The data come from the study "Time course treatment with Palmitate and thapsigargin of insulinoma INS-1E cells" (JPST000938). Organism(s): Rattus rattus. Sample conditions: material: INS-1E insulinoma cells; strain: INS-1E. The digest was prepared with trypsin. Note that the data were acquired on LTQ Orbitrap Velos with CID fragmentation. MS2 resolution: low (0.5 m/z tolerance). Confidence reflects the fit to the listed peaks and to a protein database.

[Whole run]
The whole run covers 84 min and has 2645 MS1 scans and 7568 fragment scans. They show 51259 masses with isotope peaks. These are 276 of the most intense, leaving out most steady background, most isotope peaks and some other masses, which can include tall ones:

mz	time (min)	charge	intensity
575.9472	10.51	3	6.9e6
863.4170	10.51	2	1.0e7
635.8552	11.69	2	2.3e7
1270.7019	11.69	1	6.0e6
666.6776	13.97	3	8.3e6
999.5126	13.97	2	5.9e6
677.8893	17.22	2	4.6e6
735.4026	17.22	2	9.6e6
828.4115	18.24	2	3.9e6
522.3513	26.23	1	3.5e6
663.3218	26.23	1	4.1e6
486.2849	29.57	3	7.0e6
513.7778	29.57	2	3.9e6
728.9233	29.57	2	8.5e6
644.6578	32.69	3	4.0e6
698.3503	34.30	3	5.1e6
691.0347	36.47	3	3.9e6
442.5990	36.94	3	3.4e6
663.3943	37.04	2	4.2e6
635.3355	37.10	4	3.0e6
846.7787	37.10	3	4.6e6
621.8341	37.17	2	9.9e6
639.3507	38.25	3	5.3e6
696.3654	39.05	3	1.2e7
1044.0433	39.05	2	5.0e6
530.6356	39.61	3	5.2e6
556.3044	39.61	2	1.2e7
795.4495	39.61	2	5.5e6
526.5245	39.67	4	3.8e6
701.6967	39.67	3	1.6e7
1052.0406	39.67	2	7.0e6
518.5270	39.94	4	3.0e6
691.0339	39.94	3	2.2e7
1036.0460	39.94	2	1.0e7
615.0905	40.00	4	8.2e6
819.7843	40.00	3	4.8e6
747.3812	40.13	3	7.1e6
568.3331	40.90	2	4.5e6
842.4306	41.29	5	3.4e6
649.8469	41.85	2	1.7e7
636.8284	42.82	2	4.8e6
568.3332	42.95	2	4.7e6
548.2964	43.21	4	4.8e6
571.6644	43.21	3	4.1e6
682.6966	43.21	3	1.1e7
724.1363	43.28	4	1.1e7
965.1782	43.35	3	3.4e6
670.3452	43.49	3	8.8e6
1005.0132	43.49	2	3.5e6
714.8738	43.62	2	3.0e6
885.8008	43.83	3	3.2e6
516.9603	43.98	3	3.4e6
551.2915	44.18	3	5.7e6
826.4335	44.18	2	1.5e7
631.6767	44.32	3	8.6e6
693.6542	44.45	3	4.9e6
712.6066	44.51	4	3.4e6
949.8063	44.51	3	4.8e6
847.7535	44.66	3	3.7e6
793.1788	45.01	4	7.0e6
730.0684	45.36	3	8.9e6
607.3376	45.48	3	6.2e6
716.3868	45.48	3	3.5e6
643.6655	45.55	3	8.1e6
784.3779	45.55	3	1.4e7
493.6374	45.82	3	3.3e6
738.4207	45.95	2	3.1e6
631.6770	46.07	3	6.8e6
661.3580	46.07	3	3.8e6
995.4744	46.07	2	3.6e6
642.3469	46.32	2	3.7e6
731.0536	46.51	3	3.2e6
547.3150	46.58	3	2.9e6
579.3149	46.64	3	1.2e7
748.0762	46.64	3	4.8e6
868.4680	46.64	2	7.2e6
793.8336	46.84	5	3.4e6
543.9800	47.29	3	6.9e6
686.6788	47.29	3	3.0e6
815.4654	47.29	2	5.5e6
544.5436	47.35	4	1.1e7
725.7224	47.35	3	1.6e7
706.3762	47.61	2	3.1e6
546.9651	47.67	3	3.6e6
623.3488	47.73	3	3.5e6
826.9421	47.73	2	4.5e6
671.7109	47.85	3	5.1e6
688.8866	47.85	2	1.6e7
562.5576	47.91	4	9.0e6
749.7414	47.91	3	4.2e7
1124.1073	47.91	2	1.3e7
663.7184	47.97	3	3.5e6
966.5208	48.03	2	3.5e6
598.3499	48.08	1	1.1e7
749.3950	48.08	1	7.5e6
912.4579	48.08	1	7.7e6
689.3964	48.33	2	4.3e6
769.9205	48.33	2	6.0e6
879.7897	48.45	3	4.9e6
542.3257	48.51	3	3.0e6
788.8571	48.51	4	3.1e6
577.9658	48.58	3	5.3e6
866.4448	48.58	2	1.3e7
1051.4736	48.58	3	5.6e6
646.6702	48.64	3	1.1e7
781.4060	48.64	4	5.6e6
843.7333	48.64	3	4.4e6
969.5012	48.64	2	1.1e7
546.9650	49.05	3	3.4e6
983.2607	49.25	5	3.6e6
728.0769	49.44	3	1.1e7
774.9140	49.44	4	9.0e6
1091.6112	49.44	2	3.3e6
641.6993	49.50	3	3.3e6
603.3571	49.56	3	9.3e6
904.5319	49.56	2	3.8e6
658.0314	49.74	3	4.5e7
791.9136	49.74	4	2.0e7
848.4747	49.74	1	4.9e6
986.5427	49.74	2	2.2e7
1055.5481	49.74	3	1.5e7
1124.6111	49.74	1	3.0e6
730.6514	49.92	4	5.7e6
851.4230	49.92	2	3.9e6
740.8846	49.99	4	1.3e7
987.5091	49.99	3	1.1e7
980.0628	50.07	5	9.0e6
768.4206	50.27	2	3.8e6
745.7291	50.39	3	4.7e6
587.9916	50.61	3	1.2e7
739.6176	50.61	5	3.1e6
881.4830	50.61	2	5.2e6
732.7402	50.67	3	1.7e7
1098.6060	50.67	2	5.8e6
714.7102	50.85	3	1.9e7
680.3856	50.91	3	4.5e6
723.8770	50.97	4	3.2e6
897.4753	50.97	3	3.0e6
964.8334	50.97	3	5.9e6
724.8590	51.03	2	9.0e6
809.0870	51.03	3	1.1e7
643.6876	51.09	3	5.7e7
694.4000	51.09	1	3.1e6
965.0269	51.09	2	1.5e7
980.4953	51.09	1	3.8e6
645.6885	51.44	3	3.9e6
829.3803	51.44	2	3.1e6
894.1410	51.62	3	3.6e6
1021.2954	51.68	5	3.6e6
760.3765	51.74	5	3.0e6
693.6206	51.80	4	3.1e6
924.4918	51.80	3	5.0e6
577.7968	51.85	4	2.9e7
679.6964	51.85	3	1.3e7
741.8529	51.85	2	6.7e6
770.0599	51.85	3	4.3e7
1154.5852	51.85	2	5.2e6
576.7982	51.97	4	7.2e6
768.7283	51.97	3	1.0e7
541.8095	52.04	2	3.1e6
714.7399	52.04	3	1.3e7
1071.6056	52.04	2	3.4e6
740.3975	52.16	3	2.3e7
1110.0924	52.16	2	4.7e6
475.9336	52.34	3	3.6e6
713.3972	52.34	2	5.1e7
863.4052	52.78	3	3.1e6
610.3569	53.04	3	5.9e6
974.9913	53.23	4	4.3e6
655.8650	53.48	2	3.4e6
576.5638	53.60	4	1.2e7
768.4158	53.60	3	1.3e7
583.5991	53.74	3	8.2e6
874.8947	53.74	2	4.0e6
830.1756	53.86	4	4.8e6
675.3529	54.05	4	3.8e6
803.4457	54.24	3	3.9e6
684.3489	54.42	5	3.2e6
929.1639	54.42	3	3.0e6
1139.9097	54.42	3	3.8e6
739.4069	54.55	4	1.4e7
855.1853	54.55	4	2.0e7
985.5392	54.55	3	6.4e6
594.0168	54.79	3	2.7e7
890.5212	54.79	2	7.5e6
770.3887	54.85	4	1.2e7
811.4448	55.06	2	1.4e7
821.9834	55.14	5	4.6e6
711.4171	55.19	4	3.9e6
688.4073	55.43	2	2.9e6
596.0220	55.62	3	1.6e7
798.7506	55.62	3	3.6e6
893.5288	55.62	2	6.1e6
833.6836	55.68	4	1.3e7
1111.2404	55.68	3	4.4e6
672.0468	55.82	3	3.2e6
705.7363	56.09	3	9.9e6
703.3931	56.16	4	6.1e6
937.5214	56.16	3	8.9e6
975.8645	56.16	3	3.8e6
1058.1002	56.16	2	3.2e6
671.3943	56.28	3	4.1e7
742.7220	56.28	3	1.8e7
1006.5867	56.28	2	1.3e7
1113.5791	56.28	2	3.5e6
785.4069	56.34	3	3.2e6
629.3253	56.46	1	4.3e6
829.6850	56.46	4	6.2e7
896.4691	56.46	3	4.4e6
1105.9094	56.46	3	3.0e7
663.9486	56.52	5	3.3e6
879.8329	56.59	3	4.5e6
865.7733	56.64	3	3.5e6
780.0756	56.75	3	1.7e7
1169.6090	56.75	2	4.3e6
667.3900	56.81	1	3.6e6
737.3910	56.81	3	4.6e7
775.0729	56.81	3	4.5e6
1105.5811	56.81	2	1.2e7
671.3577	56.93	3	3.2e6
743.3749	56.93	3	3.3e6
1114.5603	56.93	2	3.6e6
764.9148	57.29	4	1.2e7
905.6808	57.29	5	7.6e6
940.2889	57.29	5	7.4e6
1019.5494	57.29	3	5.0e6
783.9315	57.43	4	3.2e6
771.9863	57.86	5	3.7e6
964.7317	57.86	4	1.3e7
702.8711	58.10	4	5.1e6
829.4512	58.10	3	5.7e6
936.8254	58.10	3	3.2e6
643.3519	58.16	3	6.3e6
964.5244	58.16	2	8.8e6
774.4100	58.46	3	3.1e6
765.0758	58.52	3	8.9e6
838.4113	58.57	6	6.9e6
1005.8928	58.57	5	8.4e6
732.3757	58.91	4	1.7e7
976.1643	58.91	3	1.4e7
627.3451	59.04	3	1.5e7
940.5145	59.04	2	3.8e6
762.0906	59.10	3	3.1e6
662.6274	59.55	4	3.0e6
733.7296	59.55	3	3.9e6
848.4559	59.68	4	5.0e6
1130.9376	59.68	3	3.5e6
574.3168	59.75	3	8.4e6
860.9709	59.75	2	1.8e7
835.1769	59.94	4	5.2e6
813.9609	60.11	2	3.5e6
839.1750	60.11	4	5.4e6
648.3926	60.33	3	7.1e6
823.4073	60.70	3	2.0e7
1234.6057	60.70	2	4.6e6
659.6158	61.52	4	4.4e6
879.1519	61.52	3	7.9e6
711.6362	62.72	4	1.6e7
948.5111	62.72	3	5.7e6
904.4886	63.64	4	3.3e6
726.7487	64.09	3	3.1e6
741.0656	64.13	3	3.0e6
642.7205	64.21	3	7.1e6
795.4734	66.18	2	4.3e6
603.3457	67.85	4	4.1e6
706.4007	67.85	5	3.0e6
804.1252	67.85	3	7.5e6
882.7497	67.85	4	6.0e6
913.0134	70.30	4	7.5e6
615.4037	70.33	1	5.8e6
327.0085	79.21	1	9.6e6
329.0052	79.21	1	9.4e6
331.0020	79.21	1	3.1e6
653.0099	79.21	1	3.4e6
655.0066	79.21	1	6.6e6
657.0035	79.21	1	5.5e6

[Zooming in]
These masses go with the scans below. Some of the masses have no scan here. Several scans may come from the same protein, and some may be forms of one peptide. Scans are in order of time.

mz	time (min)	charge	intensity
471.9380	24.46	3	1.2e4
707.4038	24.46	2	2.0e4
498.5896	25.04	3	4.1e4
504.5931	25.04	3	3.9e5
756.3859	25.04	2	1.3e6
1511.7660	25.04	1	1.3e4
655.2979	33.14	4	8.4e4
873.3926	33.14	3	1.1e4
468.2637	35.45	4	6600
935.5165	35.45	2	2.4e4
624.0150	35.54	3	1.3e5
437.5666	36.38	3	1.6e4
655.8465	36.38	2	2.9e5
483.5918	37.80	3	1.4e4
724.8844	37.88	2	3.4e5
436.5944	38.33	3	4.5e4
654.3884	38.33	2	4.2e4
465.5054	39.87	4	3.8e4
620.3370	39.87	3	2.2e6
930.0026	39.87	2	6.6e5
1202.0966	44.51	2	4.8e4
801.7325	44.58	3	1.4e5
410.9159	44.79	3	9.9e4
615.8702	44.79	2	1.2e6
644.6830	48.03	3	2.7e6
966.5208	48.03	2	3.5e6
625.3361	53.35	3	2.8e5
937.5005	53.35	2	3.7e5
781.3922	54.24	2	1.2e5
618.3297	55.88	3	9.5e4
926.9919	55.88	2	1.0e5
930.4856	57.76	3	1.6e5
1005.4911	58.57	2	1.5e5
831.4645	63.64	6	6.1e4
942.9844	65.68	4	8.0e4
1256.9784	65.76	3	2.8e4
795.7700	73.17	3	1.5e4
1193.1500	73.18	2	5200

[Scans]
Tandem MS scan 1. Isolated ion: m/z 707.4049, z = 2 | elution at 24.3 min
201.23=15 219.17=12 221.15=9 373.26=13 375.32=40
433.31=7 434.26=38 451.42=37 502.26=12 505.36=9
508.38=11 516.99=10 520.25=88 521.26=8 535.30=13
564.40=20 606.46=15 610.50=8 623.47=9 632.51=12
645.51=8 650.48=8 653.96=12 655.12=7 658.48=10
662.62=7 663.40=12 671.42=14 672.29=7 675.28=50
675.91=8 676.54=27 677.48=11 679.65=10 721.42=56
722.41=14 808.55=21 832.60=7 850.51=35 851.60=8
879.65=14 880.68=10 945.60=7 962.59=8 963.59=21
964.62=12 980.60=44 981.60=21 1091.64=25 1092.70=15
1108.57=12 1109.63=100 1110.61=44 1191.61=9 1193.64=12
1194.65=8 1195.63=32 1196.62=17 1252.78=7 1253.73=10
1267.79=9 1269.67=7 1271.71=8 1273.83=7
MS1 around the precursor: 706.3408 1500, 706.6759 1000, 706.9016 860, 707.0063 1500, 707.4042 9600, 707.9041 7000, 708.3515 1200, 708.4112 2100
What each peak is:
451.42	y1+ +K[iTRAQ8plex]
564.40	y2+ +L
808.55	y4+ +DE
879.65	y5+ +A
980.60	y6+ +T
434.26	b1+ +[iTRAQ8plex]-E
535.30	b2+ +T
606.46	b3+ +A
721.42	b4+ +D
850.51	b5+ +E
963.59	b6+ +L
433.31	y1-H2O+
676.54	y3-NH3+
962.59	y6-H2O+
832.60	b5-H2O+
945.60	b6-H2O+
677.48	y3-NH3+ 13C
722.41	b4+ 13C
851.60	b5+ 13C
880.68	y5+ 13C
964.62	b6+ 13C
981.60	y6+ 13C
Best match: [iTRAQ8plex]-ETADELK[iTRAQ8plex]
Assignment confidence: firm, 99%
Protein: Mitogen-activated protein kinase kinase kinase 4 (Map3k4, A0A8I5ZUS1, Rattus norvegicus)

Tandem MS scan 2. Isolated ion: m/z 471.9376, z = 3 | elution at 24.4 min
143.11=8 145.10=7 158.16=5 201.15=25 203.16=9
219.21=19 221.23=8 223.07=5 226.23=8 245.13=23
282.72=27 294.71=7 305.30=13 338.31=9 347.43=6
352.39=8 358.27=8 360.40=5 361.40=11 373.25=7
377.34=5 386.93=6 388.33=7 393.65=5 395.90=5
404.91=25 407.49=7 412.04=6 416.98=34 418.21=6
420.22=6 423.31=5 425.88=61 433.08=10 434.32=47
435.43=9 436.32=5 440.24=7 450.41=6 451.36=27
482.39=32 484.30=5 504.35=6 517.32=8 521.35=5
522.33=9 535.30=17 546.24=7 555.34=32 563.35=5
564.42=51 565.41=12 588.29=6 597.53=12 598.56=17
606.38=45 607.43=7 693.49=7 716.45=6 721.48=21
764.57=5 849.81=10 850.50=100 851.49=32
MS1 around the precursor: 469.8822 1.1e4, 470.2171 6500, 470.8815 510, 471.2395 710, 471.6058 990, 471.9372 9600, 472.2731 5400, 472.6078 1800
The same neutral mass as scan 1, at another charge and at about the same time. Shared peaks include scan 1's b1+, b2+, b3+, b4+, b5+, y1+ and y2+.
What each peak is:
451.36	y1+ +K[iTRAQ8plex]
226.23	y1++
564.42	y2+ +L
282.72	y2++
693.49	y3+ +E
404.91	y4++ +D
440.24	y5++ +A
434.32	b1+ +[iTRAQ8plex]-E
535.30	b2+ +T
606.38	b3+ +A
721.48	b4+ +D
361.40	b4++
850.50	b5+ +E
425.88	b5++
482.39	b6++ +L
517.32	b2-H2O+
352.39	b4-H2O++
416.98	b5-H2O++
435.43	b1+ 13C
565.41	y2+ 13C
607.43	b3+ 13C
851.49	b5+ 13C
Best match: [iTRAQ8plex]-ETADELK[iTRAQ8plex]
Assignment confidence: firm, 99%
Protein: Mitogen-activated protein kinase kinase kinase 4 (Map3k4, A0A8I5ZUS1, Rattus norvegicus)

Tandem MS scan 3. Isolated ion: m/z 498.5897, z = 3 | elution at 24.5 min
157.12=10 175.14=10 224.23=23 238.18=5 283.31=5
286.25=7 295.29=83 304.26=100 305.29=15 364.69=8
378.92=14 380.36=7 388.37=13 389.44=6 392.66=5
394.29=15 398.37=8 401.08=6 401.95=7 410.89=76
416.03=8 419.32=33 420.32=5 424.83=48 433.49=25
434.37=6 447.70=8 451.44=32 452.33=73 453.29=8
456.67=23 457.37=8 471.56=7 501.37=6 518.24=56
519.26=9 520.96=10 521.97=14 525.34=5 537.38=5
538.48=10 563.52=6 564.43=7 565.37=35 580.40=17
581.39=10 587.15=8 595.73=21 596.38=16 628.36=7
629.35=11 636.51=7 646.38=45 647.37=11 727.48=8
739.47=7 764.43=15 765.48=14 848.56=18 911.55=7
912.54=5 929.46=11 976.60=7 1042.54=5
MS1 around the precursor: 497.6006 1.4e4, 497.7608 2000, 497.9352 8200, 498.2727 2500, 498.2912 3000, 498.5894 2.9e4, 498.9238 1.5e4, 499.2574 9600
What each peak is:
175.14	y1+ +R
304.26	y2+ +E
419.32	y3+ +D
518.24	y4+ +V
646.38	y5+ +Q
929.46	y8+ +ET[Dehydrated]A
1042.54	y9+ +I
521.97	y9++
452.33	b1+ +[iTRAQ8plex]-M[Oxidation]
565.37	b2+ +I
848.56	b5+ +ET[Dehydrated]A
424.83	b5++
976.60	b6+ +Q
538.48	b7++ +V
595.73	b8++ +D
157.12	y1-H2O+
286.25	y2-H2O+
501.37	y4-NH3+
628.36	y5-H2O+
629.35	y5-NH3+
911.55	y8-H2O+
416.03	b5-H2O++
587.15	b8-H2O++
537.38	a2+
420.32	y3+ 13C
453.29	b1+ 13C
519.26	y4+ 13C
647.37	y5+ 13C
Best match: [iTRAQ8plex]-M[Oxidation]IET[Dehydrated]AQVDER
Assignment confidence: tentative, 60%
Alternative assignments: [iTRAQ8plex]-M[Oxidation]IE[Dehydrated]TAQVDER (speculative, 25%)
Protein: Ras-related protein Rab-21 (Rab21, Q6AXT5, Rattus norvegicus)

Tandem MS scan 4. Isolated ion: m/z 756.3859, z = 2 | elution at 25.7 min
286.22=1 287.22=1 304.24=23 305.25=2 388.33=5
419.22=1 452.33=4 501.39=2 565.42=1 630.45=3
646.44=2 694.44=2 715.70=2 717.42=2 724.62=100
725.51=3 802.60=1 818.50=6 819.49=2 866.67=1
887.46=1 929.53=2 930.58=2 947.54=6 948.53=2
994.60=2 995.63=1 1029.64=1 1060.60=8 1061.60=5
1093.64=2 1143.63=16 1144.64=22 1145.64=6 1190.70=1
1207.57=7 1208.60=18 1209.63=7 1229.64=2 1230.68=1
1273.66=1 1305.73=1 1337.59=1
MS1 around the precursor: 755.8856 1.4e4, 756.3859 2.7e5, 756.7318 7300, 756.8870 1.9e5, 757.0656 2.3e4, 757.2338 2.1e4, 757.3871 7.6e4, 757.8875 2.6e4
What each peak is:
304.24	y2+ +ER
419.22	y3+ +D
717.42	y6+ +AQV
818.50	y7+ +T
947.54	y8+ +E
1060.60	y9+ +I
452.33	b1+ +[iTRAQ8plex]-M[Oxidation]
565.42	b2+ +I
694.44	b3+ +E
994.60	b6+ +TAQ
1093.64	b7+ +V
1208.60	b8+ +D
929.53	y8-H2O+
1190.70	b8-H2O+
819.49	y7+ 13C
948.53	y8+ 13C
995.63	b6+ 13C
1061.60	y9+ 13C
1209.63	b8+ 13C
Best match: [iTRAQ8plex]-M[Oxidation]IETAQVDER
Assignment confidence: firm, 99%
Protein: Ras-related protein Rab-21 (Rab21, Q6AXT5, Rattus norvegicus)

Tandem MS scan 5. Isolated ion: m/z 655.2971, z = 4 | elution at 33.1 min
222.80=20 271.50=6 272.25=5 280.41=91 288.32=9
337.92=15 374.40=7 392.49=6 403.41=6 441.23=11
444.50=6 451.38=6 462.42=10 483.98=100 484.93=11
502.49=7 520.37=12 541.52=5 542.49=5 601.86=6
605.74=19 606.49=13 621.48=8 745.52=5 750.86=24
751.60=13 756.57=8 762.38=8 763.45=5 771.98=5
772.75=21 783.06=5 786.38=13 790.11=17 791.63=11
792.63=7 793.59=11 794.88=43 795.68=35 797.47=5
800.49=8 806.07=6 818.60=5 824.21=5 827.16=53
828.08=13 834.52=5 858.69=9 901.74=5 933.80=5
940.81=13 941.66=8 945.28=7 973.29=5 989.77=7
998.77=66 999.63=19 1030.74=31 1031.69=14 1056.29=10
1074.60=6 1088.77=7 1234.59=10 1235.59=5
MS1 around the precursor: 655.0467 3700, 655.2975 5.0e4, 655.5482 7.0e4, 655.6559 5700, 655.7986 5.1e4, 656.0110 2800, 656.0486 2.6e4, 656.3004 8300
What each peak is:
288.32	y2+ +LR
444.50	y3+ +R
222.80	y3++
280.41	y4++ +D
337.92	y5++ +D
483.98	y7++ +YE
462.42	y10+++ +RM[Oxidation]D
520.37	b2+ +[iTRAQ8plex]-SQ
793.59	b5+ +ESG
1234.59	b8+ +YYD
827.16	b11++ +RM[Oxidation]D
1030.74	b14++ +YED
786.38	y6-NH3+
605.74	y9-H2O++
621.48	a3+
1235.59	b8+ 13C
Best match: [iTRAQ8plex]-SQESGYYDRM[Oxidation]DYEDDRLR
Assignment confidence: firm, 99%
Protein: Matrin-3 (Matr3, P43244, Rattus norvegicus)

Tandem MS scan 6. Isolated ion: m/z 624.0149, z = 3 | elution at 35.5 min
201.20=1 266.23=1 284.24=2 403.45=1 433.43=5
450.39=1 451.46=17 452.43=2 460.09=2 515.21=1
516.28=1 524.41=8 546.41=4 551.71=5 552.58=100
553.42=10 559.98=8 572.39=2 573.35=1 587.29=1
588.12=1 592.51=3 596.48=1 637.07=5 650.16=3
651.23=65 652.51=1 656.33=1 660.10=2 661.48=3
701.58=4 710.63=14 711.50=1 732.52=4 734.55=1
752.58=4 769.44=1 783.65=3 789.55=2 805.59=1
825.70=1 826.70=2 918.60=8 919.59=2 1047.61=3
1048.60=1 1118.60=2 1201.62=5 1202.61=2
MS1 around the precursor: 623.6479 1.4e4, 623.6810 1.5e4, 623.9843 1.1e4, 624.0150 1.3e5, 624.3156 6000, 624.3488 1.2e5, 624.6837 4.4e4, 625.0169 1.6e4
What each peak is:
451.46	y1+ +K[iTRAQ8plex]
552.58	y2+ +T
752.58	y4+ +TV
546.41	b2+ +[iTRAQ8plex]-QL
661.48	b3+ +D
732.52	b4+ +A
789.55	b5+ +G
918.60	b6+ +E
460.09	b6++
1047.61	b7+ +E
524.41	b7++
559.98	b8++ +A
660.10	b10++ +TV
1201.62	b9-H2O+
651.23	b10-H2O++
701.58	b11-H2O++
710.63	b11++ or y11-H2O++
452.43	y1+ 13C
553.42	y2+ 13C
919.59	b6+ 13C
1048.60	b7+ 13C
1202.61	b9-H2O+ 13C
Best match: [iTRAQ8plex]-QLDAGEEATVTK[iTRAQ8plex]
Assignment confidence: firm, 99%
Protein: procollagen-proline 4-dioxygenase (P4ha2, A0A8I6ASK1, Rattus norvegicus)

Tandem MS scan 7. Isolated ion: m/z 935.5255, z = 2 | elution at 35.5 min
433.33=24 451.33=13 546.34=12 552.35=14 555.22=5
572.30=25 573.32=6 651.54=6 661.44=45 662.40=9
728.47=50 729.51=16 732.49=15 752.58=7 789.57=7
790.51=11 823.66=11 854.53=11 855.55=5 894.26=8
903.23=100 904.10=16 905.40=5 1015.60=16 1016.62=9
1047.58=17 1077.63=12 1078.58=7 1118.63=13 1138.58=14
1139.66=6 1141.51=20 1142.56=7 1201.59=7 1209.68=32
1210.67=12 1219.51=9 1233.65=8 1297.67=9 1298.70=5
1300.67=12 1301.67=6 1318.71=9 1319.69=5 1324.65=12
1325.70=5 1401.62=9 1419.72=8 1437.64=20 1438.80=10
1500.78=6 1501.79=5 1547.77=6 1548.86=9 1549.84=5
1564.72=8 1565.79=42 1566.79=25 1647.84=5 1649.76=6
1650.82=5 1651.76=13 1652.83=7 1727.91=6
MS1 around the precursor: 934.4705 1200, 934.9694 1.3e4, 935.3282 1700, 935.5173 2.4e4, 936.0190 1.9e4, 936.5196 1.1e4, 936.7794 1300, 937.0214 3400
The same neutral mass as scan 6, at another charge and at about the same time. Shared peaks include that scan's b2+, b3+, b4+, b5+, b7+, y1+, y2+ and y4+.
What each peak is:
451.33	y1+ +K[iTRAQ8plex]
552.35	y2+ +T
651.54	y3+ +V
752.58	y4+ +T
823.66	y5+ +A
1138.58	y8+ +GEE
1209.68	y9+ +A
1324.65	y10+ +D
1437.64	y11+ +L
433.33	b1+ +[iTRAQ8plex]-Q
546.34	b2+ +L
661.44	b3+ +D
732.49	b4+ +A
789.57	b5+ +G
1047.58	b7+ +EE
1118.63	b8+ +A
1219.51	b9+ +T
1318.71	b10+ +V
1419.72	b11+ +T
1201.59	b9-H2O+
1300.67	b10-H2O+
662.40	b3+ 13C
1139.66	y8+ 13C
1210.67	y9+ 13C
1319.69	b10+ 13C
1325.70	y10+ 13C
1438.80	y11+ 13C
Best match: [iTRAQ8plex]-QLDAGEEATVTK[iTRAQ8plex]
Assignment confidence: firm, 99%
Protein: procollagen-proline 4-dioxygenase (P4ha2, A0A8I6ASK1, Rattus norvegicus)

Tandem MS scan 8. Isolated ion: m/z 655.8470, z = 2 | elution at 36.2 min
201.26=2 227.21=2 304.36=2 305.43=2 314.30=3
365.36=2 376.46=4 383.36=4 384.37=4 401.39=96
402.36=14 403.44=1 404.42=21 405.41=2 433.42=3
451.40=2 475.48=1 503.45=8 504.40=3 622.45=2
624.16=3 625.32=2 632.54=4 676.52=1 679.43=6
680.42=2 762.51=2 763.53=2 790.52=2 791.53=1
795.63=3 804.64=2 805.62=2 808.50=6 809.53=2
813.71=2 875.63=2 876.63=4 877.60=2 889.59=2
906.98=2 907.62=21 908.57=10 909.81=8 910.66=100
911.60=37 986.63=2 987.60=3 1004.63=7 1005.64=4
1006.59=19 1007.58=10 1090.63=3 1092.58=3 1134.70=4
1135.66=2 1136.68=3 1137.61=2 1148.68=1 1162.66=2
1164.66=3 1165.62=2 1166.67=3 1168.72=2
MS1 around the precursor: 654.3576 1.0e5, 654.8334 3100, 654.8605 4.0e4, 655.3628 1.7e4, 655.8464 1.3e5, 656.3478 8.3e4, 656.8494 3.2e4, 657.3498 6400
What each peak is:
304.36	y2+ +ER
401.39	y3+ +P
679.43	y5+ +YD
808.50	y6+ +E
907.62	y7+ +V
404.42	b1+ +[iTRAQ8plex]-V
503.45	b2+ +V
632.54	b3+ +E
795.63	b4+ +Y
910.66	b5+ +D
1136.68	b7+ +PE
383.36	y3-H2O+
376.46	a1+
402.36	y3+ 13C
405.41	b1+ 13C
504.40	b2+ 13C
680.42	y5+ 13C
809.53	y6+ 13C
908.57	y7+ 13C
911.60	b5+ 13C
1137.61	b7+ 13C
Best match: [iTRAQ8plex]-VVEYDPER
Assignment confidence: firm, 99%
Protein: H/ACA ribonucleoprotein complex subunit DKC1 (Dkc1, P40615, Rattus norvegicus)

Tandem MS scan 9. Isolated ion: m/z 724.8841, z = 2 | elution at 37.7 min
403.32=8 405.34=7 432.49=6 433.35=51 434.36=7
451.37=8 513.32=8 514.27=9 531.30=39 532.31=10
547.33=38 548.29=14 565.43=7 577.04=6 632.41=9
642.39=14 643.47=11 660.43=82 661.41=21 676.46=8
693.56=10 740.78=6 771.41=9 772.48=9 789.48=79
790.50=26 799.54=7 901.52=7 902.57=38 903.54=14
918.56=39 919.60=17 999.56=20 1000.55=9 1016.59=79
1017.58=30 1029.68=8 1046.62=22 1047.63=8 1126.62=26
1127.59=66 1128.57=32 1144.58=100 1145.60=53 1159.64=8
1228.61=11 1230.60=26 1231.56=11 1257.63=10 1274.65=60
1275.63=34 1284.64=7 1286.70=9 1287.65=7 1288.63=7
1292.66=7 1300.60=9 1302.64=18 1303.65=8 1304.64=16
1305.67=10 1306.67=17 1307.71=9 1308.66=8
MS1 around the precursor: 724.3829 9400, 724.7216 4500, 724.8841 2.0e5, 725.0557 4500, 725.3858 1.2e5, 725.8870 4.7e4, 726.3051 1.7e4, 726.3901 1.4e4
What each peak is:
403.32	y3+ +LDR
531.30	y4+ +Q
789.48	y6+ +EE
902.57	y7+ +L
1016.59	y8+ +N
433.35	b1+ +[iTRAQ8plex]-Q
547.33	b2+ +N
918.56	b5+ +LEE
1046.62	b6+ +Q
1159.64	b7+ +L
1274.65	b8+ +D
513.32	y4-H2O+
999.56	y8-NH3+
901.52	b5-NH3+
1029.68	b6-NH3+
1257.63	b8-NH3+
405.34	a1+
632.41	a3+
642.39	b3-H2O+ or y5-H2O+
660.43	y5+ or b3+
771.41	y6-H2O+ or b4-H2O+
434.36	b1+ 13C
532.31	y4+ 13C
548.29	b2+ 13C
790.50	y6+ 13C
903.54	y7+ 13C
919.60	b5+ 13C
1000.55	y8-NH3+ 13C
1017.58	y8+ 13C
1047.63	b6+ 13C
1275.63	b8+ 13C
Best match: [iTRAQ8plex]-QNLEEQLDR
Assignment confidence: firm, 99%
Protein: Protein LZIC (Lzic, Q5PQN7, Rattus norvegicus)

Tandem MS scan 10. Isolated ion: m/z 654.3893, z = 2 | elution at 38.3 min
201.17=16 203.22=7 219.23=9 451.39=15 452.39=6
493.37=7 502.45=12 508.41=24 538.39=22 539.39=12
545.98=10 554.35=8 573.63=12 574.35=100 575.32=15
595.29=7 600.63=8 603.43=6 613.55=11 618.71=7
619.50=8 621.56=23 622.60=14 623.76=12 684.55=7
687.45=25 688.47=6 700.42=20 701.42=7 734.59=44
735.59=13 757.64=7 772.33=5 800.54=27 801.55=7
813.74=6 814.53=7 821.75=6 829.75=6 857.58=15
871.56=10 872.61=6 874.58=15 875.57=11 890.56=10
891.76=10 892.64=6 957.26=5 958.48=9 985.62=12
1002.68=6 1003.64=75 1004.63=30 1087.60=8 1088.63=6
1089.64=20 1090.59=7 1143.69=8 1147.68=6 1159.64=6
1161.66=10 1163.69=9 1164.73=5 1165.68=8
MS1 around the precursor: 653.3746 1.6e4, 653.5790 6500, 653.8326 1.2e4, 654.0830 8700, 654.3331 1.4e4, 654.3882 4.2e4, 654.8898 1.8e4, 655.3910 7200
What each peak is:
451.39	y1+ +K[iTRAQ8plex]
508.41	y2+ +G
621.56	y3+ +I
735.59	y4+ +N
687.45	b5+
800.54	b6+ +I
857.58	b7+ +G
603.43	y3-H2O+
452.39	y1+ 13C
688.47	b5+ 13C
801.55	b6+ 13C
Best match: [Acetyl]-FNIRNIGK[iTRAQ8plex]
Assignment confidence: firm, 99%
Protein: Small ribosomal subunit protein eS1 (Rps3a, P49242, Rattus norvegicus)

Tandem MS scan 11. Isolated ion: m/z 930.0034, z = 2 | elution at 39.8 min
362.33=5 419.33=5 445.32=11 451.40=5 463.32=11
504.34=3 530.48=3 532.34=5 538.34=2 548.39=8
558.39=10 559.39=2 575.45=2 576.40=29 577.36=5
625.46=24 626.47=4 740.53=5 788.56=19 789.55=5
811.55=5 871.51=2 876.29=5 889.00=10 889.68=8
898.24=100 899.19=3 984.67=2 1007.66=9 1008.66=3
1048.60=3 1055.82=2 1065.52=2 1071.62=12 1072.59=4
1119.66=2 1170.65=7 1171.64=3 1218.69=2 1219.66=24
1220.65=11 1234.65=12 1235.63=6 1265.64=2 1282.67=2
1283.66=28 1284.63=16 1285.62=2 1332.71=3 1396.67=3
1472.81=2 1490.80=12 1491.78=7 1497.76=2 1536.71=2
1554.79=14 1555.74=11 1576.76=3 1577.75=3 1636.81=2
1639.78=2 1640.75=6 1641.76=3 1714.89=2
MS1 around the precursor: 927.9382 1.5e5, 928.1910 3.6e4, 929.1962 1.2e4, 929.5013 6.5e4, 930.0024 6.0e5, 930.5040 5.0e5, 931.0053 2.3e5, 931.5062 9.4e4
What each peak is:
451.40	y1+ +K[iTRAQ8plex]
538.34	y2+ +S
625.46	y3+ +S
740.53	y4+ +D
811.55	y5+ +A
1071.62	y7+ +M[Oxidation]I
1283.66	y9+ +PD
1396.67	y10+ +I
362.33	b1+ +[iTRAQ8plex]-G
463.32	b2+ +T
576.40	b3+ +I
788.56	b5+ +PD
1048.60	b7+ +M[Oxidation]I
1119.66	b8+ +A
1234.65	b9+ +D
1265.64	y9-H2O+
445.32	b2-H2O+
558.39	b3-H2O+
548.39	a3+
577.36	b3+ 13C
626.47	y3+ 13C
789.55	b5+ 13C
1072.59	y7+ 13C
1235.63	b9+ 13C
1284.63	y9+ 13C
Best match: [iTRAQ8plex]-GTIPDM[Oxidation]IADSSK[iTRAQ8plex]
Assignment confidence: firm, 99%
Protein: NEDD8-activating enzyme E1 regulatory subunit (Nae1, A1L122, Rattus norvegicus)

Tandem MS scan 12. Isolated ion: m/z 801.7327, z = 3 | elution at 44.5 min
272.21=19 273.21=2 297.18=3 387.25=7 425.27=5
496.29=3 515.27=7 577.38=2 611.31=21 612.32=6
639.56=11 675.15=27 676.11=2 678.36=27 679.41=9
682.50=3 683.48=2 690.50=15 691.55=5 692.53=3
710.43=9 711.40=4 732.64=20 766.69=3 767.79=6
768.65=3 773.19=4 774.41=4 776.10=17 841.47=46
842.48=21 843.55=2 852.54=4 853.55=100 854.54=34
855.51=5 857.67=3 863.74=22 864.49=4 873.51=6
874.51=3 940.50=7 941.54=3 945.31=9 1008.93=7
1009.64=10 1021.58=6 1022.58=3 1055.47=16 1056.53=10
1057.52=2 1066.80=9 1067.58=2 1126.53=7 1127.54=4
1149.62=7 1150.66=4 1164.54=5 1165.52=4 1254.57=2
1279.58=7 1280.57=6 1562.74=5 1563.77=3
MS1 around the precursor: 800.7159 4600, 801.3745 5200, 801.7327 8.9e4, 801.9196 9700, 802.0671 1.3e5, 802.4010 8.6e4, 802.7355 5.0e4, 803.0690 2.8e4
What each peak is:
272.21	y2+ +PR
387.25	y3+ +D
515.27	y4+ +Q
678.36	y5+ +Y
841.47	y6+ +Y
940.50	y7+ +V
1055.47	y8+ +D
1126.53	y9+ +A
1254.57	y10+ +Q
776.10	y13++ +PAQ
857.67	y14++ +Y
577.38	b3+ +[iTRAQ8plex]-GSQ
690.50	b4+ +L
853.55	b5+ +Y
1149.62	b8+ +PAQ
639.56	b9++ +Q
675.15	b10++ +A
732.64	b11++ +D
1562.74	b12+ +V
863.74	b13++ +Y
945.31	b14++ +Y
1066.80	b16++ +QD
679.41	y5+ 13C
691.55	b4+ 13C
842.48	y6+ 13C
854.54	b5+ 13C
941.54	y7+ 13C
1056.53	y8+ 13C
1127.54	y9+ 13C
1150.66	b8+ 13C
1563.77	b12+ 13C
Best match: [iTRAQ8plex]-GSQLYPAQQADVYYQDPR
Assignment confidence: firm, 99%
Protein: RING-type E3 ubiquitin transferase (Rc3h1, A0A8I5ZR20, Rattus norvegicus)

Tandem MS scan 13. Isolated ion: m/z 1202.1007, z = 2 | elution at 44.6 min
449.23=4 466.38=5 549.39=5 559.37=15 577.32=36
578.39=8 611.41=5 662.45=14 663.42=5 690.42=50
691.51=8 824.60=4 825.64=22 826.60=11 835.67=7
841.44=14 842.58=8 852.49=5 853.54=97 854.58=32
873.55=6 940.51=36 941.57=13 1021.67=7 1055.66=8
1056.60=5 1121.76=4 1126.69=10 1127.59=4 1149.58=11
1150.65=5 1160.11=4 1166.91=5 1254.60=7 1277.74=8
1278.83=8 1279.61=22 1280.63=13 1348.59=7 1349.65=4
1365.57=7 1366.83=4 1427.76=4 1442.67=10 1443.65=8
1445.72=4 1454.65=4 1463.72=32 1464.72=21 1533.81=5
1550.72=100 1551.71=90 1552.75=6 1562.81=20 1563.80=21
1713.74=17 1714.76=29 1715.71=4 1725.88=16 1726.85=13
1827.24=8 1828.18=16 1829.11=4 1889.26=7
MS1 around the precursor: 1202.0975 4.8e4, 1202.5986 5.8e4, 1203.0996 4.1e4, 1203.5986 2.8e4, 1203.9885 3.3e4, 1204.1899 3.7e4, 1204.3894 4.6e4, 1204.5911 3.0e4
The same neutral mass as scan 12, at another charge and at about the same time. Recurring here: scan 12's b5+, b8+, b12+, y6+, y7+, y8+, y9+ and y10+.
What each peak is:
841.44	y6+
940.51	y7+ +V
1055.66	y8+ +D
1126.69	y9+ +A
1254.60	y10+ +Q
1550.72	y13+ +PAQ
1713.74	y14+ +Y
449.23	b2+ +[iTRAQ8plex]-GS
577.32	b3+ +Q
690.42	b4+ +L
853.54	b5+ +Y
1149.58	b8+ +PAQ
1277.74	b9+ +Q
1348.59	b10+ +A
1463.72	b11+ +D
1562.81	b12+ +V
1725.88	b13+ +Y
1365.57	y11-NH3+
1533.81	y13-NH3+
559.37	b3-H2O+
1445.72	b11-H2O+
549.39	a3+
662.45	a4+
1121.76	a8+
578.39	b3+ 13C
691.51	b4+ 13C
842.58	y6+ 13C
854.58	b5+ 13C
941.57	y7+ 13C
1056.60	y8+ 13C
1127.59	y9+ 13C
1150.65	b8+ 13C
1349.65	b10+ 13C
1464.72	b11+ 13C
1551.71	y13+ 13C
1563.80	b12+ 13C
1726.85	b13+ 13C
Best match: [iTRAQ8plex]-GSQLYPAQQADVYYQDPR
Assignment confidence: firm, 99%
Protein: RING-type E3 ubiquitin transferase (Rc3h1, A0A8I5ZR20, Rattus norvegicus)

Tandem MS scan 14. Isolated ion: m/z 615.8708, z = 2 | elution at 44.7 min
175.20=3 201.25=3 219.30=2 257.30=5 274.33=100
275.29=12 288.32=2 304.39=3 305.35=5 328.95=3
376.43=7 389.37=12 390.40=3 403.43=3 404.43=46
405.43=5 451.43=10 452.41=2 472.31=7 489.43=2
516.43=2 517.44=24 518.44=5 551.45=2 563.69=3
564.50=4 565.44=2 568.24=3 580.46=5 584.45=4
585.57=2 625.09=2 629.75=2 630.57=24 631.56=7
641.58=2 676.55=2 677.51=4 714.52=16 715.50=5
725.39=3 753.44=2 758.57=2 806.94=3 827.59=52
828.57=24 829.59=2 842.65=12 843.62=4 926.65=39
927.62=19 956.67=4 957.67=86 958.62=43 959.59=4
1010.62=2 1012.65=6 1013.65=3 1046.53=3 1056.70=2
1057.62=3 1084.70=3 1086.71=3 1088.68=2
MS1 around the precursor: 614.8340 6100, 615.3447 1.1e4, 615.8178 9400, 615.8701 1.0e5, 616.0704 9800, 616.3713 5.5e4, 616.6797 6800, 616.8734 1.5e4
What each peak is:
175.20	y1+ +R
274.33	y2+ +V
389.37	y3+ +D
714.52	y6+ +LPD
827.59	y7+ +I
404.43	b1+ +[iTRAQ8plex]-V
517.44	b2+ +I
630.57	b3+ +L
842.65	b5+ +PD
957.67	b6+ +D
1056.70	b7+ +V
257.30	y2-NH3+
584.45	y5-NH3+
376.43	a1+
489.43	a2+
390.40	y3+ 13C
405.43	b1+ 13C
518.44	b2+ 13C
631.56	b3+ 13C
715.50	y6+ 13C
828.57	y7+ 13C
843.62	b5+ 13C
958.62	b6+ 13C
Best match: [iTRAQ8plex]-VILPDDVR
Assignment confidence: firm, 98%
Protein: Rab-like protein 6 (Rabl6, A6JT87, Rattus norvegicus)

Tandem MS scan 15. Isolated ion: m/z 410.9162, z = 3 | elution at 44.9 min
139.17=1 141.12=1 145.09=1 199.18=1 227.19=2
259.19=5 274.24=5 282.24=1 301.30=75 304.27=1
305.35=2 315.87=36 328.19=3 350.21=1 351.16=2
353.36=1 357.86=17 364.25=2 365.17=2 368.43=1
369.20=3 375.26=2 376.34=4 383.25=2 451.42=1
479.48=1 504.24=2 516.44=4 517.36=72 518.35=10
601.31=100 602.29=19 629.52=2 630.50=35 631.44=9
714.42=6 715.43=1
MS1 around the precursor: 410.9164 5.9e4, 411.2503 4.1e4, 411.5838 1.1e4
Same neutral mass as scan 14, in a different charge state and at about the same time. The peaks in common include scan 14's b2+, b3+, y2+ and y6+.
What each peak is:
274.24	y2+ +VR
504.24	y4+ +DD
601.31	y5+ +P
301.30	y5++
714.42	y6+ +L
357.86	y6++
517.36	b2+ +[iTRAQ8plex]-VI
259.19	b2++
630.50	b3+ +L
315.87	b3++
376.34	a1+
518.35	b2+ 13C
602.29	y5+ 13C
631.44	b3+ 13C
715.43	y6+ 13C
Best match: [iTRAQ8plex]-VILPDDVR
Assignment confidence: firm, 98%
Protein: Rab-like protein 6 (Rabl6, A6JT87, Rattus norvegicus)

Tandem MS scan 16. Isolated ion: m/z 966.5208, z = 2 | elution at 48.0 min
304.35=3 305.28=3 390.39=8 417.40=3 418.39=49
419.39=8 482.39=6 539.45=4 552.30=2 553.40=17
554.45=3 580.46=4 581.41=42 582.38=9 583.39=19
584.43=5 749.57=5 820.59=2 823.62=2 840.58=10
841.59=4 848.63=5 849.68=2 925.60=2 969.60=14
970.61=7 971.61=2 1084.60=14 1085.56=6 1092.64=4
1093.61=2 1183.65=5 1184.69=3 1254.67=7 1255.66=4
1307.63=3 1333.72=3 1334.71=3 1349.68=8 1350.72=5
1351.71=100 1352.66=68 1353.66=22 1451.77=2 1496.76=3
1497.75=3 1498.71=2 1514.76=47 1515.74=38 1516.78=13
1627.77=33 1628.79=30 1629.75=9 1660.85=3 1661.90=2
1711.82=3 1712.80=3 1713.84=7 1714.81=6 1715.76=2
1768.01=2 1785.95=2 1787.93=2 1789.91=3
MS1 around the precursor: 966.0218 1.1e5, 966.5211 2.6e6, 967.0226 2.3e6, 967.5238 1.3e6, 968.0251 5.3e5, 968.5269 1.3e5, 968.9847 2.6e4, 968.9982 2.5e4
What each peak is:
482.39	y4+
583.39	y5+ +T
840.58	y7+ +QE
969.60	y8+ +E
1084.60	y9+ +D
1183.65	y10+ +V
1254.67	y11+ +A
1351.71	y12+ +P
1514.76	y13+ +Y
418.39	b1+ +[iTRAQ8plex]-L
581.41	b2+ +Y
749.57	b4+ +PA
848.63	b5+ +V
1092.64	b7+ +DE
1349.68	b9+ +QE
1660.85	b12+ +TPL
823.62	y7-NH3+
1333.72	y12-H2O+
1334.71	y12-NH3+
1496.76	y13-H2O+
390.39	a1+
553.40	a2+
820.59	a5+
419.39	b1+ 13C
582.38	b2+ 13C
584.43	y5+ 13C
841.59	y7+ 13C
849.68	b5+ 13C
970.61	y8+ 13C
1085.56	y9+ 13C
1093.61	b7+ 13C
1184.69	y10+ 13C
1255.66	y11+ 13C
1350.72	b9+ 13C
1352.66	y12+ 13C
1515.74	y13+ 13C
1661.90	b12+ 13C
Best match: [iTRAQ8plex]-LYPAVDEQETPLPR
Assignment confidence: firm, 99%
Protein: RAN binding protein 9 (Ranbp9, A0A8I5Y176, Rattus norvegicus)

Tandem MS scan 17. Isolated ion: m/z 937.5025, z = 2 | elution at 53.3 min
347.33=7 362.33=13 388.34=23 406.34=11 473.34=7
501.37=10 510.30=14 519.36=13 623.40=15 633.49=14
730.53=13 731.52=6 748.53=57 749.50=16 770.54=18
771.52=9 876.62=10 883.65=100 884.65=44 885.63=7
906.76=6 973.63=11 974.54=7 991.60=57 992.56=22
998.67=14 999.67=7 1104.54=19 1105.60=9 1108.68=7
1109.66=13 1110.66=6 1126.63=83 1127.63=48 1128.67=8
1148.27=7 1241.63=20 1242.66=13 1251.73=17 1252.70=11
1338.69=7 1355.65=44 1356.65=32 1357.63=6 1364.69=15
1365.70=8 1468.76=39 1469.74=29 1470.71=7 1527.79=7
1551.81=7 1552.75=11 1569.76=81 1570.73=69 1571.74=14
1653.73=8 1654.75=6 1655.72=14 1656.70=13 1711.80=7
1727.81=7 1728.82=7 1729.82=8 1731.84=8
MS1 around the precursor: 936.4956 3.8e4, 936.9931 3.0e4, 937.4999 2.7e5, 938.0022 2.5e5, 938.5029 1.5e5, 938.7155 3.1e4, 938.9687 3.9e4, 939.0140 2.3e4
What each peak is:
347.33	y3+ +TAR
510.30	y4+ +Y
623.40	y5+ +L
770.54	y6+ +F
883.65	y7+ +L
998.67	y8+ +D
1126.63	y9+ +Q
1241.63	y10+ +D
1355.65	y11+ +N
1468.76	y12+ +I
406.34	b1+ +[iTRAQ8plex]-T
519.36	b2+ +I
633.49	b3+ +N
748.53	b4+ +D
876.62	b5+ +Q
991.60	b6+ +D
1104.54	b7+ +L
1251.73	b8+ +F
1364.69	b9+ +L
1527.79	b10+ +Y
1108.68	y9-H2O+
1109.66	y9-NH3+
1338.69	y11-NH3+
501.37	b2-H2O+
730.53	b4-H2O+
973.63	b6-H2O+
749.50	b4+ 13C
771.52	y6+ 13C
884.65	y7+ 13C
992.56	b6+ 13C
999.67	y8+ 13C
1105.60	b7+ 13C
1110.66	y9-NH3+ 13C
1127.63	y9+ 13C
1242.66	y10+ 13C
1252.70	b8+ 13C
1356.65	y11+ 13C
1365.70	b9+ 13C
1469.74	y12+ 13C
Best match: [iTRAQ8plex]-TINDQDLFLYTAR
Assignment confidence: firm, 99%
Protein: Mitogen-activated protein kinase kinase kinase 4 (Map3k4, A0A8I5ZUS1, Rattus norvegicus)

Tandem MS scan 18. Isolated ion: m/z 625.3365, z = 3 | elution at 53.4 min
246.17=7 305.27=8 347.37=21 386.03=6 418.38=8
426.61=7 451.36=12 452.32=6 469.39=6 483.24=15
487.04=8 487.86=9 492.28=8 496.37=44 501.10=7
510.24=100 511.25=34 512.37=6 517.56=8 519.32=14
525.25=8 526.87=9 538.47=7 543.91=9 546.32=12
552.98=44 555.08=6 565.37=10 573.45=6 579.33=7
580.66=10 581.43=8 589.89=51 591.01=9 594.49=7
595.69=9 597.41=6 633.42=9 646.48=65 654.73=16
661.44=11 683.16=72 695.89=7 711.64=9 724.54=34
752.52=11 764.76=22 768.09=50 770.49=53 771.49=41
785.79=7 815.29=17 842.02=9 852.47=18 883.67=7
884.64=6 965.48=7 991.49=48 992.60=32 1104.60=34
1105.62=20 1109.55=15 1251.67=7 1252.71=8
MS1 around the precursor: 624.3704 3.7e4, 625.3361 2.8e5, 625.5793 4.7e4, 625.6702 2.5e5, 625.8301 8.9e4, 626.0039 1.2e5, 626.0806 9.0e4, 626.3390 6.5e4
Same neutral mass as scan 17, at another charge and at about the same time. Shared peaks include that scan's b2+, b3+, b6+, b7+, b8+, y3+, y4+ and y6+.
What each peak is:
246.17	y2+ +AR
347.37	y3+ +T
510.24	y4+ +Y
770.49	y6+ +FL
519.32	b2+ +[iTRAQ8plex]-TI
633.42	b3+ +N
991.49	b6+ +DQD
496.37	b6++
1104.60	b7+ +L
552.98	b7++
1251.67	b8+ +F
683.16	b9++ +L
764.76	b10++ +Y
815.29	b11++ +T
492.28	y4-H2O+
1109.55	y9-NH3+
543.91	b7-H2O++
511.25	y4+ 13C
992.60	b6+ 13C
1105.62	b7+ 13C
Best match: [iTRAQ8plex]-TINDQDLFLYTAR
Assignment confidence: firm, 99%
Protein: Mitogen-activated protein kinase kinase kinase 4 (Map3k4, A0A8I5ZUS1, Rattus norvegicus)

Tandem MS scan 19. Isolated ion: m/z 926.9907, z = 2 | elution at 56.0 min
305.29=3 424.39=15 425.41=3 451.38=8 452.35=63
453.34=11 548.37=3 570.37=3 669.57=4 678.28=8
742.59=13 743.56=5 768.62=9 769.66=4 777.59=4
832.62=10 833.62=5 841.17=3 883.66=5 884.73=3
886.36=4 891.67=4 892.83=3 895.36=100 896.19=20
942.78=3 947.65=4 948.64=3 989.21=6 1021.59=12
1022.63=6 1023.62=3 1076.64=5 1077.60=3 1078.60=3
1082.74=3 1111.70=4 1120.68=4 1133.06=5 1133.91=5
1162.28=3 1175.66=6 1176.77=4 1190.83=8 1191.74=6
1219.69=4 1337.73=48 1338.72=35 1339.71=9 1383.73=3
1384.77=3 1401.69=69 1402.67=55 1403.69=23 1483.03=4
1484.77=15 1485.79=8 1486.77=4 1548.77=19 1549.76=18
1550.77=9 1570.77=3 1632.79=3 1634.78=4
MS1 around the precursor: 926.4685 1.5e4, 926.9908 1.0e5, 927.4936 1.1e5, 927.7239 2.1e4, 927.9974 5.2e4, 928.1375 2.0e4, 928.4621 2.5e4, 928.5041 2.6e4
What each peak is:
832.62	y7+
947.65	y8+ +D
1076.64	y9+ +E
1175.66	y10+ +V
1401.69	y12+ +PE
452.35	b1+ +[iTRAQ8plex]-F
678.28	b3+ +PE
777.59	b4+ +V
1021.59	b6+ +ED
1120.68	b7+ +V
1219.69	b8+ +V
1383.73	y12-H2O+
1384.77	y12-NH3+
424.39	a1+
453.34	b1+ 13C
833.62	y7+ 13C
1022.63	b6+ 13C
1077.60	y9+ 13C
1176.77	y10+ 13C
1402.67	y12+ 13C
Best match: [iTRAQ8plex]-FPEVEDVVM[Oxidation]VNVR
Assignment confidence: firm, 99%
Protein: Eukaryotic translation initiation factor 2 subunit 1 (Eif2s1, P68101, Rattus norvegicus)

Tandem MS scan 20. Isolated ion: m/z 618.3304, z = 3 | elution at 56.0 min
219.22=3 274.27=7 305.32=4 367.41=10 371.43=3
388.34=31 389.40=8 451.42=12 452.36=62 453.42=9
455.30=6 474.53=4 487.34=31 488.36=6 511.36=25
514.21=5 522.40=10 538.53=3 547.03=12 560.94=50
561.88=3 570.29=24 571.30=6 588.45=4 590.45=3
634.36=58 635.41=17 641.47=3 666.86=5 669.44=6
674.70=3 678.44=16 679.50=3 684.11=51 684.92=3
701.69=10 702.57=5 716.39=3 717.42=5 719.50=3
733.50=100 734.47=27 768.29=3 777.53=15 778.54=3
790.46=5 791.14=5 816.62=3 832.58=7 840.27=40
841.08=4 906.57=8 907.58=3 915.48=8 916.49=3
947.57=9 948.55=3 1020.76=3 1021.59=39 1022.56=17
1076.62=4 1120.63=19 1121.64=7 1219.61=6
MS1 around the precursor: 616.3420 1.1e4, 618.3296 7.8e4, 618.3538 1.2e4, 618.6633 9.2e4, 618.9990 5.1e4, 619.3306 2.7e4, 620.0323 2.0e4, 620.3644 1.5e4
Same neutral mass as scan 19, in a different charge state and at about the same time. Recurring here: that scan's b3+, b4+, b6+, b7+, b8+, y7+, y8+ and y9+.
What each peak is:
274.27	y2+ +VR
388.34	y3+ +N
487.34	y4+ +V
634.36	y5+ +M[Oxidation]
367.41	y6++ +V
832.58	y7+ +V
947.57	y8+ +D
474.53	y8++
1076.62	y9+ +E
588.45	y10++ +V
701.69	y12++ +PE
452.36	b1+ +[iTRAQ8plex]-F
678.44	b3+ +PE
777.53	b4+ +V
906.57	b5+ +E
1021.59	b6+ +D
511.36	b6++
1120.63	b7+ +V
560.94	b7++
1219.61	b8+ +V
684.11	b9++ +M[Oxidation]
790.46	b11++ +VN
840.27	b12++ +V
733.50	y6+ or b10++
389.40	y3+ 13C
453.42	b1+ 13C
488.36	y4+ 13C
635.41	y5+ 13C
679.50	b3+ 13C
778.54	b4+ 13C
907.58	b5+ 13C
948.55	y8+ 13C
1022.56	b6+ 13C
1121.64	b7+ 13C
Best match: [iTRAQ8plex]-FPEVEDVVM[Oxidation]VNVR
Assignment confidence: firm, 99%
Protein: Eukaryotic translation initiation factor 2 subunit 1 (Eif2s1, P68101, Rattus norvegicus)

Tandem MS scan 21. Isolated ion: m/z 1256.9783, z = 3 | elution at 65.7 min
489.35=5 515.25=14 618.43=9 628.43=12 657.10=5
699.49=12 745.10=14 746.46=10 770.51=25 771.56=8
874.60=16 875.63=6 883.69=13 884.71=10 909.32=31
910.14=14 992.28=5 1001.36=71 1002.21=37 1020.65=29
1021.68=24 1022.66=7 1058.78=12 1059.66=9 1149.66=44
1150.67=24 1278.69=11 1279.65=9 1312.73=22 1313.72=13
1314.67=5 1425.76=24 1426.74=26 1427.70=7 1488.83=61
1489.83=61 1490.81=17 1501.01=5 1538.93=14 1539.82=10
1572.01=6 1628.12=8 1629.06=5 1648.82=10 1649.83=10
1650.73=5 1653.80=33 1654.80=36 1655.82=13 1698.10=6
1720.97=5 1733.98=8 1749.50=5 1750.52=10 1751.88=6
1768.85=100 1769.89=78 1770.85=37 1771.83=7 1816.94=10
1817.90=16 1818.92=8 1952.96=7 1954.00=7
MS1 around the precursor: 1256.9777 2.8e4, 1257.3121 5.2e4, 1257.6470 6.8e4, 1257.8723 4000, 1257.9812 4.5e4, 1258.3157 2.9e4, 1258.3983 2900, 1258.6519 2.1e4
What each peak is:
515.25	y5+
628.43	y6+ +L
699.49	y7+ +A
770.51	y8+ +A
883.69	y9+ +L
1020.65	y10+ +H
1278.69	y12+ +EE
1488.83	y14+ +PL
745.10	y14++
1648.82	y15+ +C[Carbamidomethyl]
1816.94	y17+ +PA
909.32	y17++
1001.36	y19++ +PS
1058.78	y20++ +D
489.35	b2+ +[iTRAQ8plex]-AL
618.43	b3+ +E
746.46	b4+ +Q
874.60	b5+ +Q
1312.73	b8+ +FQY
657.10	b8++
1425.76	b9+ +I
1538.93	b10+ +L
1653.80	b11+ +D
1768.85	b12+ +D
1952.96	b14+ +PS
1628.12	b26++
1749.50	b29++ +TAA
992.28	y19-H2O++
1751.88	b12-NH3+
1149.66	y11+ or b7+
771.56	y8+ 13C
875.63	b5+ 13C
1279.65	y12+ 13C
1313.72	b8+ 13C
1426.74	b9+ 13C
1489.83	y14+ 13C
1539.82	b10+ 13C
1649.83	y15+ 13C
1654.80	b11+ 13C
1769.89	b12+ 13C
1954.00	b14+ 13C
Best match: [iTRAQ8plex]-ALEQQFQYILDDPSPAC[Carbamidomethyl]PLEEHLAALTAAPR
Assignment confidence: firm, 99%
Protein: Palmitoyl thioesterase CPT1C (Cpt1c, F1LN46, Rattus norvegicus)

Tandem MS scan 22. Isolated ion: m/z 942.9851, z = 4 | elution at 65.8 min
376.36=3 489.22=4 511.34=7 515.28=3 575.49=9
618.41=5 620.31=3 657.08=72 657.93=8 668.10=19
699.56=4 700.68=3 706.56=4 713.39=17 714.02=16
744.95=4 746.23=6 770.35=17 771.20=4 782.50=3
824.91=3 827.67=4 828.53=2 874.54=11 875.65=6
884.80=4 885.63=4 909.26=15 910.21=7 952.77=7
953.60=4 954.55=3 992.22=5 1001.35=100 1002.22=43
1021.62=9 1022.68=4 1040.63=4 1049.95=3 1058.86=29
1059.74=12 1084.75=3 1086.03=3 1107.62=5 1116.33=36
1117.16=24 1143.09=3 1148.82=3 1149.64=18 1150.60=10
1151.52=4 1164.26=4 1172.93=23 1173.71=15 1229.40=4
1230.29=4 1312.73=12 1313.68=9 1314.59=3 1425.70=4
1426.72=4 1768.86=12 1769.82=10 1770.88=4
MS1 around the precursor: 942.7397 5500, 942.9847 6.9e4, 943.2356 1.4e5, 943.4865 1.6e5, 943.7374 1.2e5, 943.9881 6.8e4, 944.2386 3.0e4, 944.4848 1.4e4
Same neutral mass as scan 21, at another charge and at about the same time. Recurring here: scan 21's b12+, y5+, y7+, y8+, y14++, y17++, y19++ and y20++.
What each peak is:
515.28	y5+
699.56	y7+ +AL
770.35	y8+ +A
744.95	y14++
824.91	y15++ +C[Carbamidomethyl]
909.26	y17++ +PA
952.77	y18++ +S
1001.35	y19++ +P
668.10	y19+++
1058.86	y20++ +D
1116.33	y21++ +D
1172.93	y22++ +L
1229.40	y23++ +I
376.36	b1+ +[iTRAQ8plex]-A
489.22	b2+ +L
618.41	b3+ +E
874.54	b5+ +QQ
1021.62	b6+ +F
1312.73	b8+ +QY
657.08	b8++
1425.70	b9+ +I
713.39	b9++
1768.86	b12+ +LDD
992.22	y19-H2O++
575.49	y11++ or b7++
1149.64	y11+ or b7+
771.20	y8+ 13C
875.65	b5+ 13C
1022.68	b6+ 13C
1313.68	b8+ 13C
1769.82	b12+ 13C
Best match: [iTRAQ8plex]-ALEQQFQYILDDPSPAC[Carbamidomethyl]PLEEHLAALTAAPR
Assignment confidence: firm, 99%
Protein: Palmitoyl thioesterase CPT1C (Cpt1c, F1LN46, Rattus norvegicus)

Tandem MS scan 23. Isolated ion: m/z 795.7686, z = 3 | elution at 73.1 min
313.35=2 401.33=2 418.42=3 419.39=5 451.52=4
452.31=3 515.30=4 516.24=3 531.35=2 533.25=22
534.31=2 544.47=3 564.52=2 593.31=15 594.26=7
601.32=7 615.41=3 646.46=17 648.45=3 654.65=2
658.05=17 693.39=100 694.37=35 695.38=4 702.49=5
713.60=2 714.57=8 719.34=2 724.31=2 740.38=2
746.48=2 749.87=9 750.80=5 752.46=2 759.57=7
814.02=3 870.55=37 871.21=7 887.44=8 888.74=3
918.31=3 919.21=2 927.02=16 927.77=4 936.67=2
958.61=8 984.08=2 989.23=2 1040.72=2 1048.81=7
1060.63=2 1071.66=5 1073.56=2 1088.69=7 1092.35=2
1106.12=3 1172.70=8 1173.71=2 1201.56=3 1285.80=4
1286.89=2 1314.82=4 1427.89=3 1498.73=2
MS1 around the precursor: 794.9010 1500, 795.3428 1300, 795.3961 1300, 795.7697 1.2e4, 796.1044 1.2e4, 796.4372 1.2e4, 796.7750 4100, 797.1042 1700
What each peak is:
419.39	y3+ +EDR
533.25	y4+ +N
646.46	y5+ +L
759.57	y6+ +L
887.44	y7+ +Q
958.61	y8+ +A
1071.66	y9+ +L
593.31	y10++ +L
615.41	b2+ +[iTRAQ8plex]-FY
1088.69	b7+
1314.82	b9+ +LL
658.05	b9++
1427.89	b10+ +L
714.57	b10++
749.87	b11++ +A
814.02	b12++ +Q
870.55	b13++ +L
927.02	b14++ +L
984.08	b15++ +N
1048.81	b16++ +E
1106.12	b17++ +D
515.30	y4-H2O+
918.31	b14-H2O++
534.31	y4+ 13C
Best match: [iTRAQ8plex]-FYTESGVLLLAQLLNEDR
Assignment confidence: firm, 99%
Protein: RCG20240, isoform CRA_a (rCG_20240, A6JGQ3, Rattus norvegicus)

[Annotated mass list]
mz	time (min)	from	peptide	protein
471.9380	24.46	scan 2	[iTRAQ8plex]-ETADELK[iTRAQ8plex]	Map3k4
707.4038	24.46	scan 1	[iTRAQ8plex]-ETADELK[iTRAQ8plex]	Map3k4
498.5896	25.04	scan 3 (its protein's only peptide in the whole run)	[iTRAQ8plex]-M[Oxidation]IET[Dehydrated]AQVDER (site uncertain)	Rab21 (rests on one peptide)
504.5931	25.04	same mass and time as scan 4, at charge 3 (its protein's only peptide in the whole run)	[iTRAQ8plex]-M[Oxidation]IETAQVDER	Rab21 (rests on one peptide)
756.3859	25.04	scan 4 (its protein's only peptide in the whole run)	[iTRAQ8plex]-M[Oxidation]IETAQVDER	Rab21 (rests on one peptide)
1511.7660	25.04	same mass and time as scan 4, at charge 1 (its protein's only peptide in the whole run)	[iTRAQ8plex]-M[Oxidation]IETAQVDER	Rab21 (rests on one peptide)
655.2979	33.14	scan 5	[iTRAQ8plex]-SQESGYYDRM[Oxidation]DYEDDRLR	Matr3
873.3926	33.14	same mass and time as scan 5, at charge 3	[iTRAQ8plex]-SQESGYYDRM[Oxidation]DYEDDRLR	Matr3
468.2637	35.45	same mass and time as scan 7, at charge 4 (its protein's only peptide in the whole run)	[iTRAQ8plex]-QLDAGEEATVTK[iTRAQ8plex]	P4ha2 (rests on one peptide)
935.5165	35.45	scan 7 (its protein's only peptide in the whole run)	[iTRAQ8plex]-QLDAGEEATVTK[iTRAQ8plex]	P4ha2 (rests on one peptide)
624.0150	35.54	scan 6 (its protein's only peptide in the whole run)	[iTRAQ8plex]-QLDAGEEATVTK[iTRAQ8plex]	P4ha2 (rests on one peptide)
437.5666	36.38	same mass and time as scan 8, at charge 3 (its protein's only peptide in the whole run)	[iTRAQ8plex]-VVEYDPER	Dkc1 (rests on one peptide)
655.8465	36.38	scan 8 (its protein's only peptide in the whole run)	[iTRAQ8plex]-VVEYDPER	Dkc1 (rests on one peptide)
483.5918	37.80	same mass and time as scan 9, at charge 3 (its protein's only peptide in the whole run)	[iTRAQ8plex]-QNLEEQLDR	Lzic (rests on one peptide)
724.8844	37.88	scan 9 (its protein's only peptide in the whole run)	[iTRAQ8plex]-QNLEEQLDR	Lzic (rests on one peptide)
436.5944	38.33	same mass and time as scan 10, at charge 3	[Acetyl]-FNIRNIGK[iTRAQ8plex]	Rps3a
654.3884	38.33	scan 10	[Acetyl]-FNIRNIGK[iTRAQ8plex]	Rps3a
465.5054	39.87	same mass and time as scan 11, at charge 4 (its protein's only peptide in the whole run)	[iTRAQ8plex]-GTIPDM[Oxidation]IADSSK[iTRAQ8plex]	Nae1 (rests on one peptide)
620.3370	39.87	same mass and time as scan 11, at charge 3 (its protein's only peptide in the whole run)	[iTRAQ8plex]-GTIPDM[Oxidation]IADSSK[iTRAQ8plex]	Nae1 (rests on one peptide)
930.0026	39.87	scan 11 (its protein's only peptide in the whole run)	[iTRAQ8plex]-GTIPDM[Oxidation]IADSSK[iTRAQ8plex]	Nae1 (rests on one peptide)
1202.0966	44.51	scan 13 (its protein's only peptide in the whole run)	[iTRAQ8plex]-GSQLYPAQQADVYYQDPR	Rc3h1 (rests on one peptide)
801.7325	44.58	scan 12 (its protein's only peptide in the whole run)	[iTRAQ8plex]-GSQLYPAQQADVYYQDPR	Rc3h1 (rests on one peptide)
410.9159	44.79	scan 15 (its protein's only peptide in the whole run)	[iTRAQ8plex]-VILPDDVR	Rabl6 (rests on one peptide)
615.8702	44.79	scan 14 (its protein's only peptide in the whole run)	[iTRAQ8plex]-VILPDDVR	Rabl6 (rests on one peptide)
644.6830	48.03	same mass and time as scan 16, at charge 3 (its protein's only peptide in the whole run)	[iTRAQ8plex]-LYPAVDEQETPLPR	Ranbp9 (rests on one peptide)
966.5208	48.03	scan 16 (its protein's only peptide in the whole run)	[iTRAQ8plex]-LYPAVDEQETPLPR	Ranbp9 (rests on one peptide)
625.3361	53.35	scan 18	[iTRAQ8plex]-TINDQDLFLYTAR	Map3k4
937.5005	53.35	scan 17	[iTRAQ8plex]-TINDQDLFLYTAR	Map3k4
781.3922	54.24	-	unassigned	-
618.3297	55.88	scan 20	[iTRAQ8plex]-FPEVEDVVM[Oxidation]VNVR	Eif2s1
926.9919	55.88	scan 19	[iTRAQ8plex]-FPEVEDVVM[Oxidation]VNVR	Eif2s1
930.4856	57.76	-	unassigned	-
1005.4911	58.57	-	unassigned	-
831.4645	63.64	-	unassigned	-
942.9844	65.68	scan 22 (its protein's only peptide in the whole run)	[iTRAQ8plex]-ALEQQFQYILDDPSPAC[Carbamidomethyl]PLEEHLAALTAAPR	Cpt1c (rests on one peptide)
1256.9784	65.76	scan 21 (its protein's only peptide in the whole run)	[iTRAQ8plex]-ALEQQFQYILDDPSPAC[Carbamidomethyl]PLEEHLAALTAAPR	Cpt1c (rests on one peptide)
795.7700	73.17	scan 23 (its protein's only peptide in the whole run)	[iTRAQ8plex]-FYTESGVLLLAQLLNEDR	RCG20240, isoform CRA_a (A6JGQ3) (rests on one peptide)
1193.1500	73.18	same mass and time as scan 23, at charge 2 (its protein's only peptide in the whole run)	[iTRAQ8plex]-FYTESGVLLLAQLLNEDR	RCG20240, isoform CRA_a (A6JGQ3) (rests on one peptide)

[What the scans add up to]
- Scans 1, 2, 17 and 18: 2 peptides of Mitogen-activated protein kinase kinase kinase 4 (Map3k4, A0A8I5ZUS1, Rattus norvegicus). These scans cover residues 269-281 and 1377-1383 of its 1619 residues.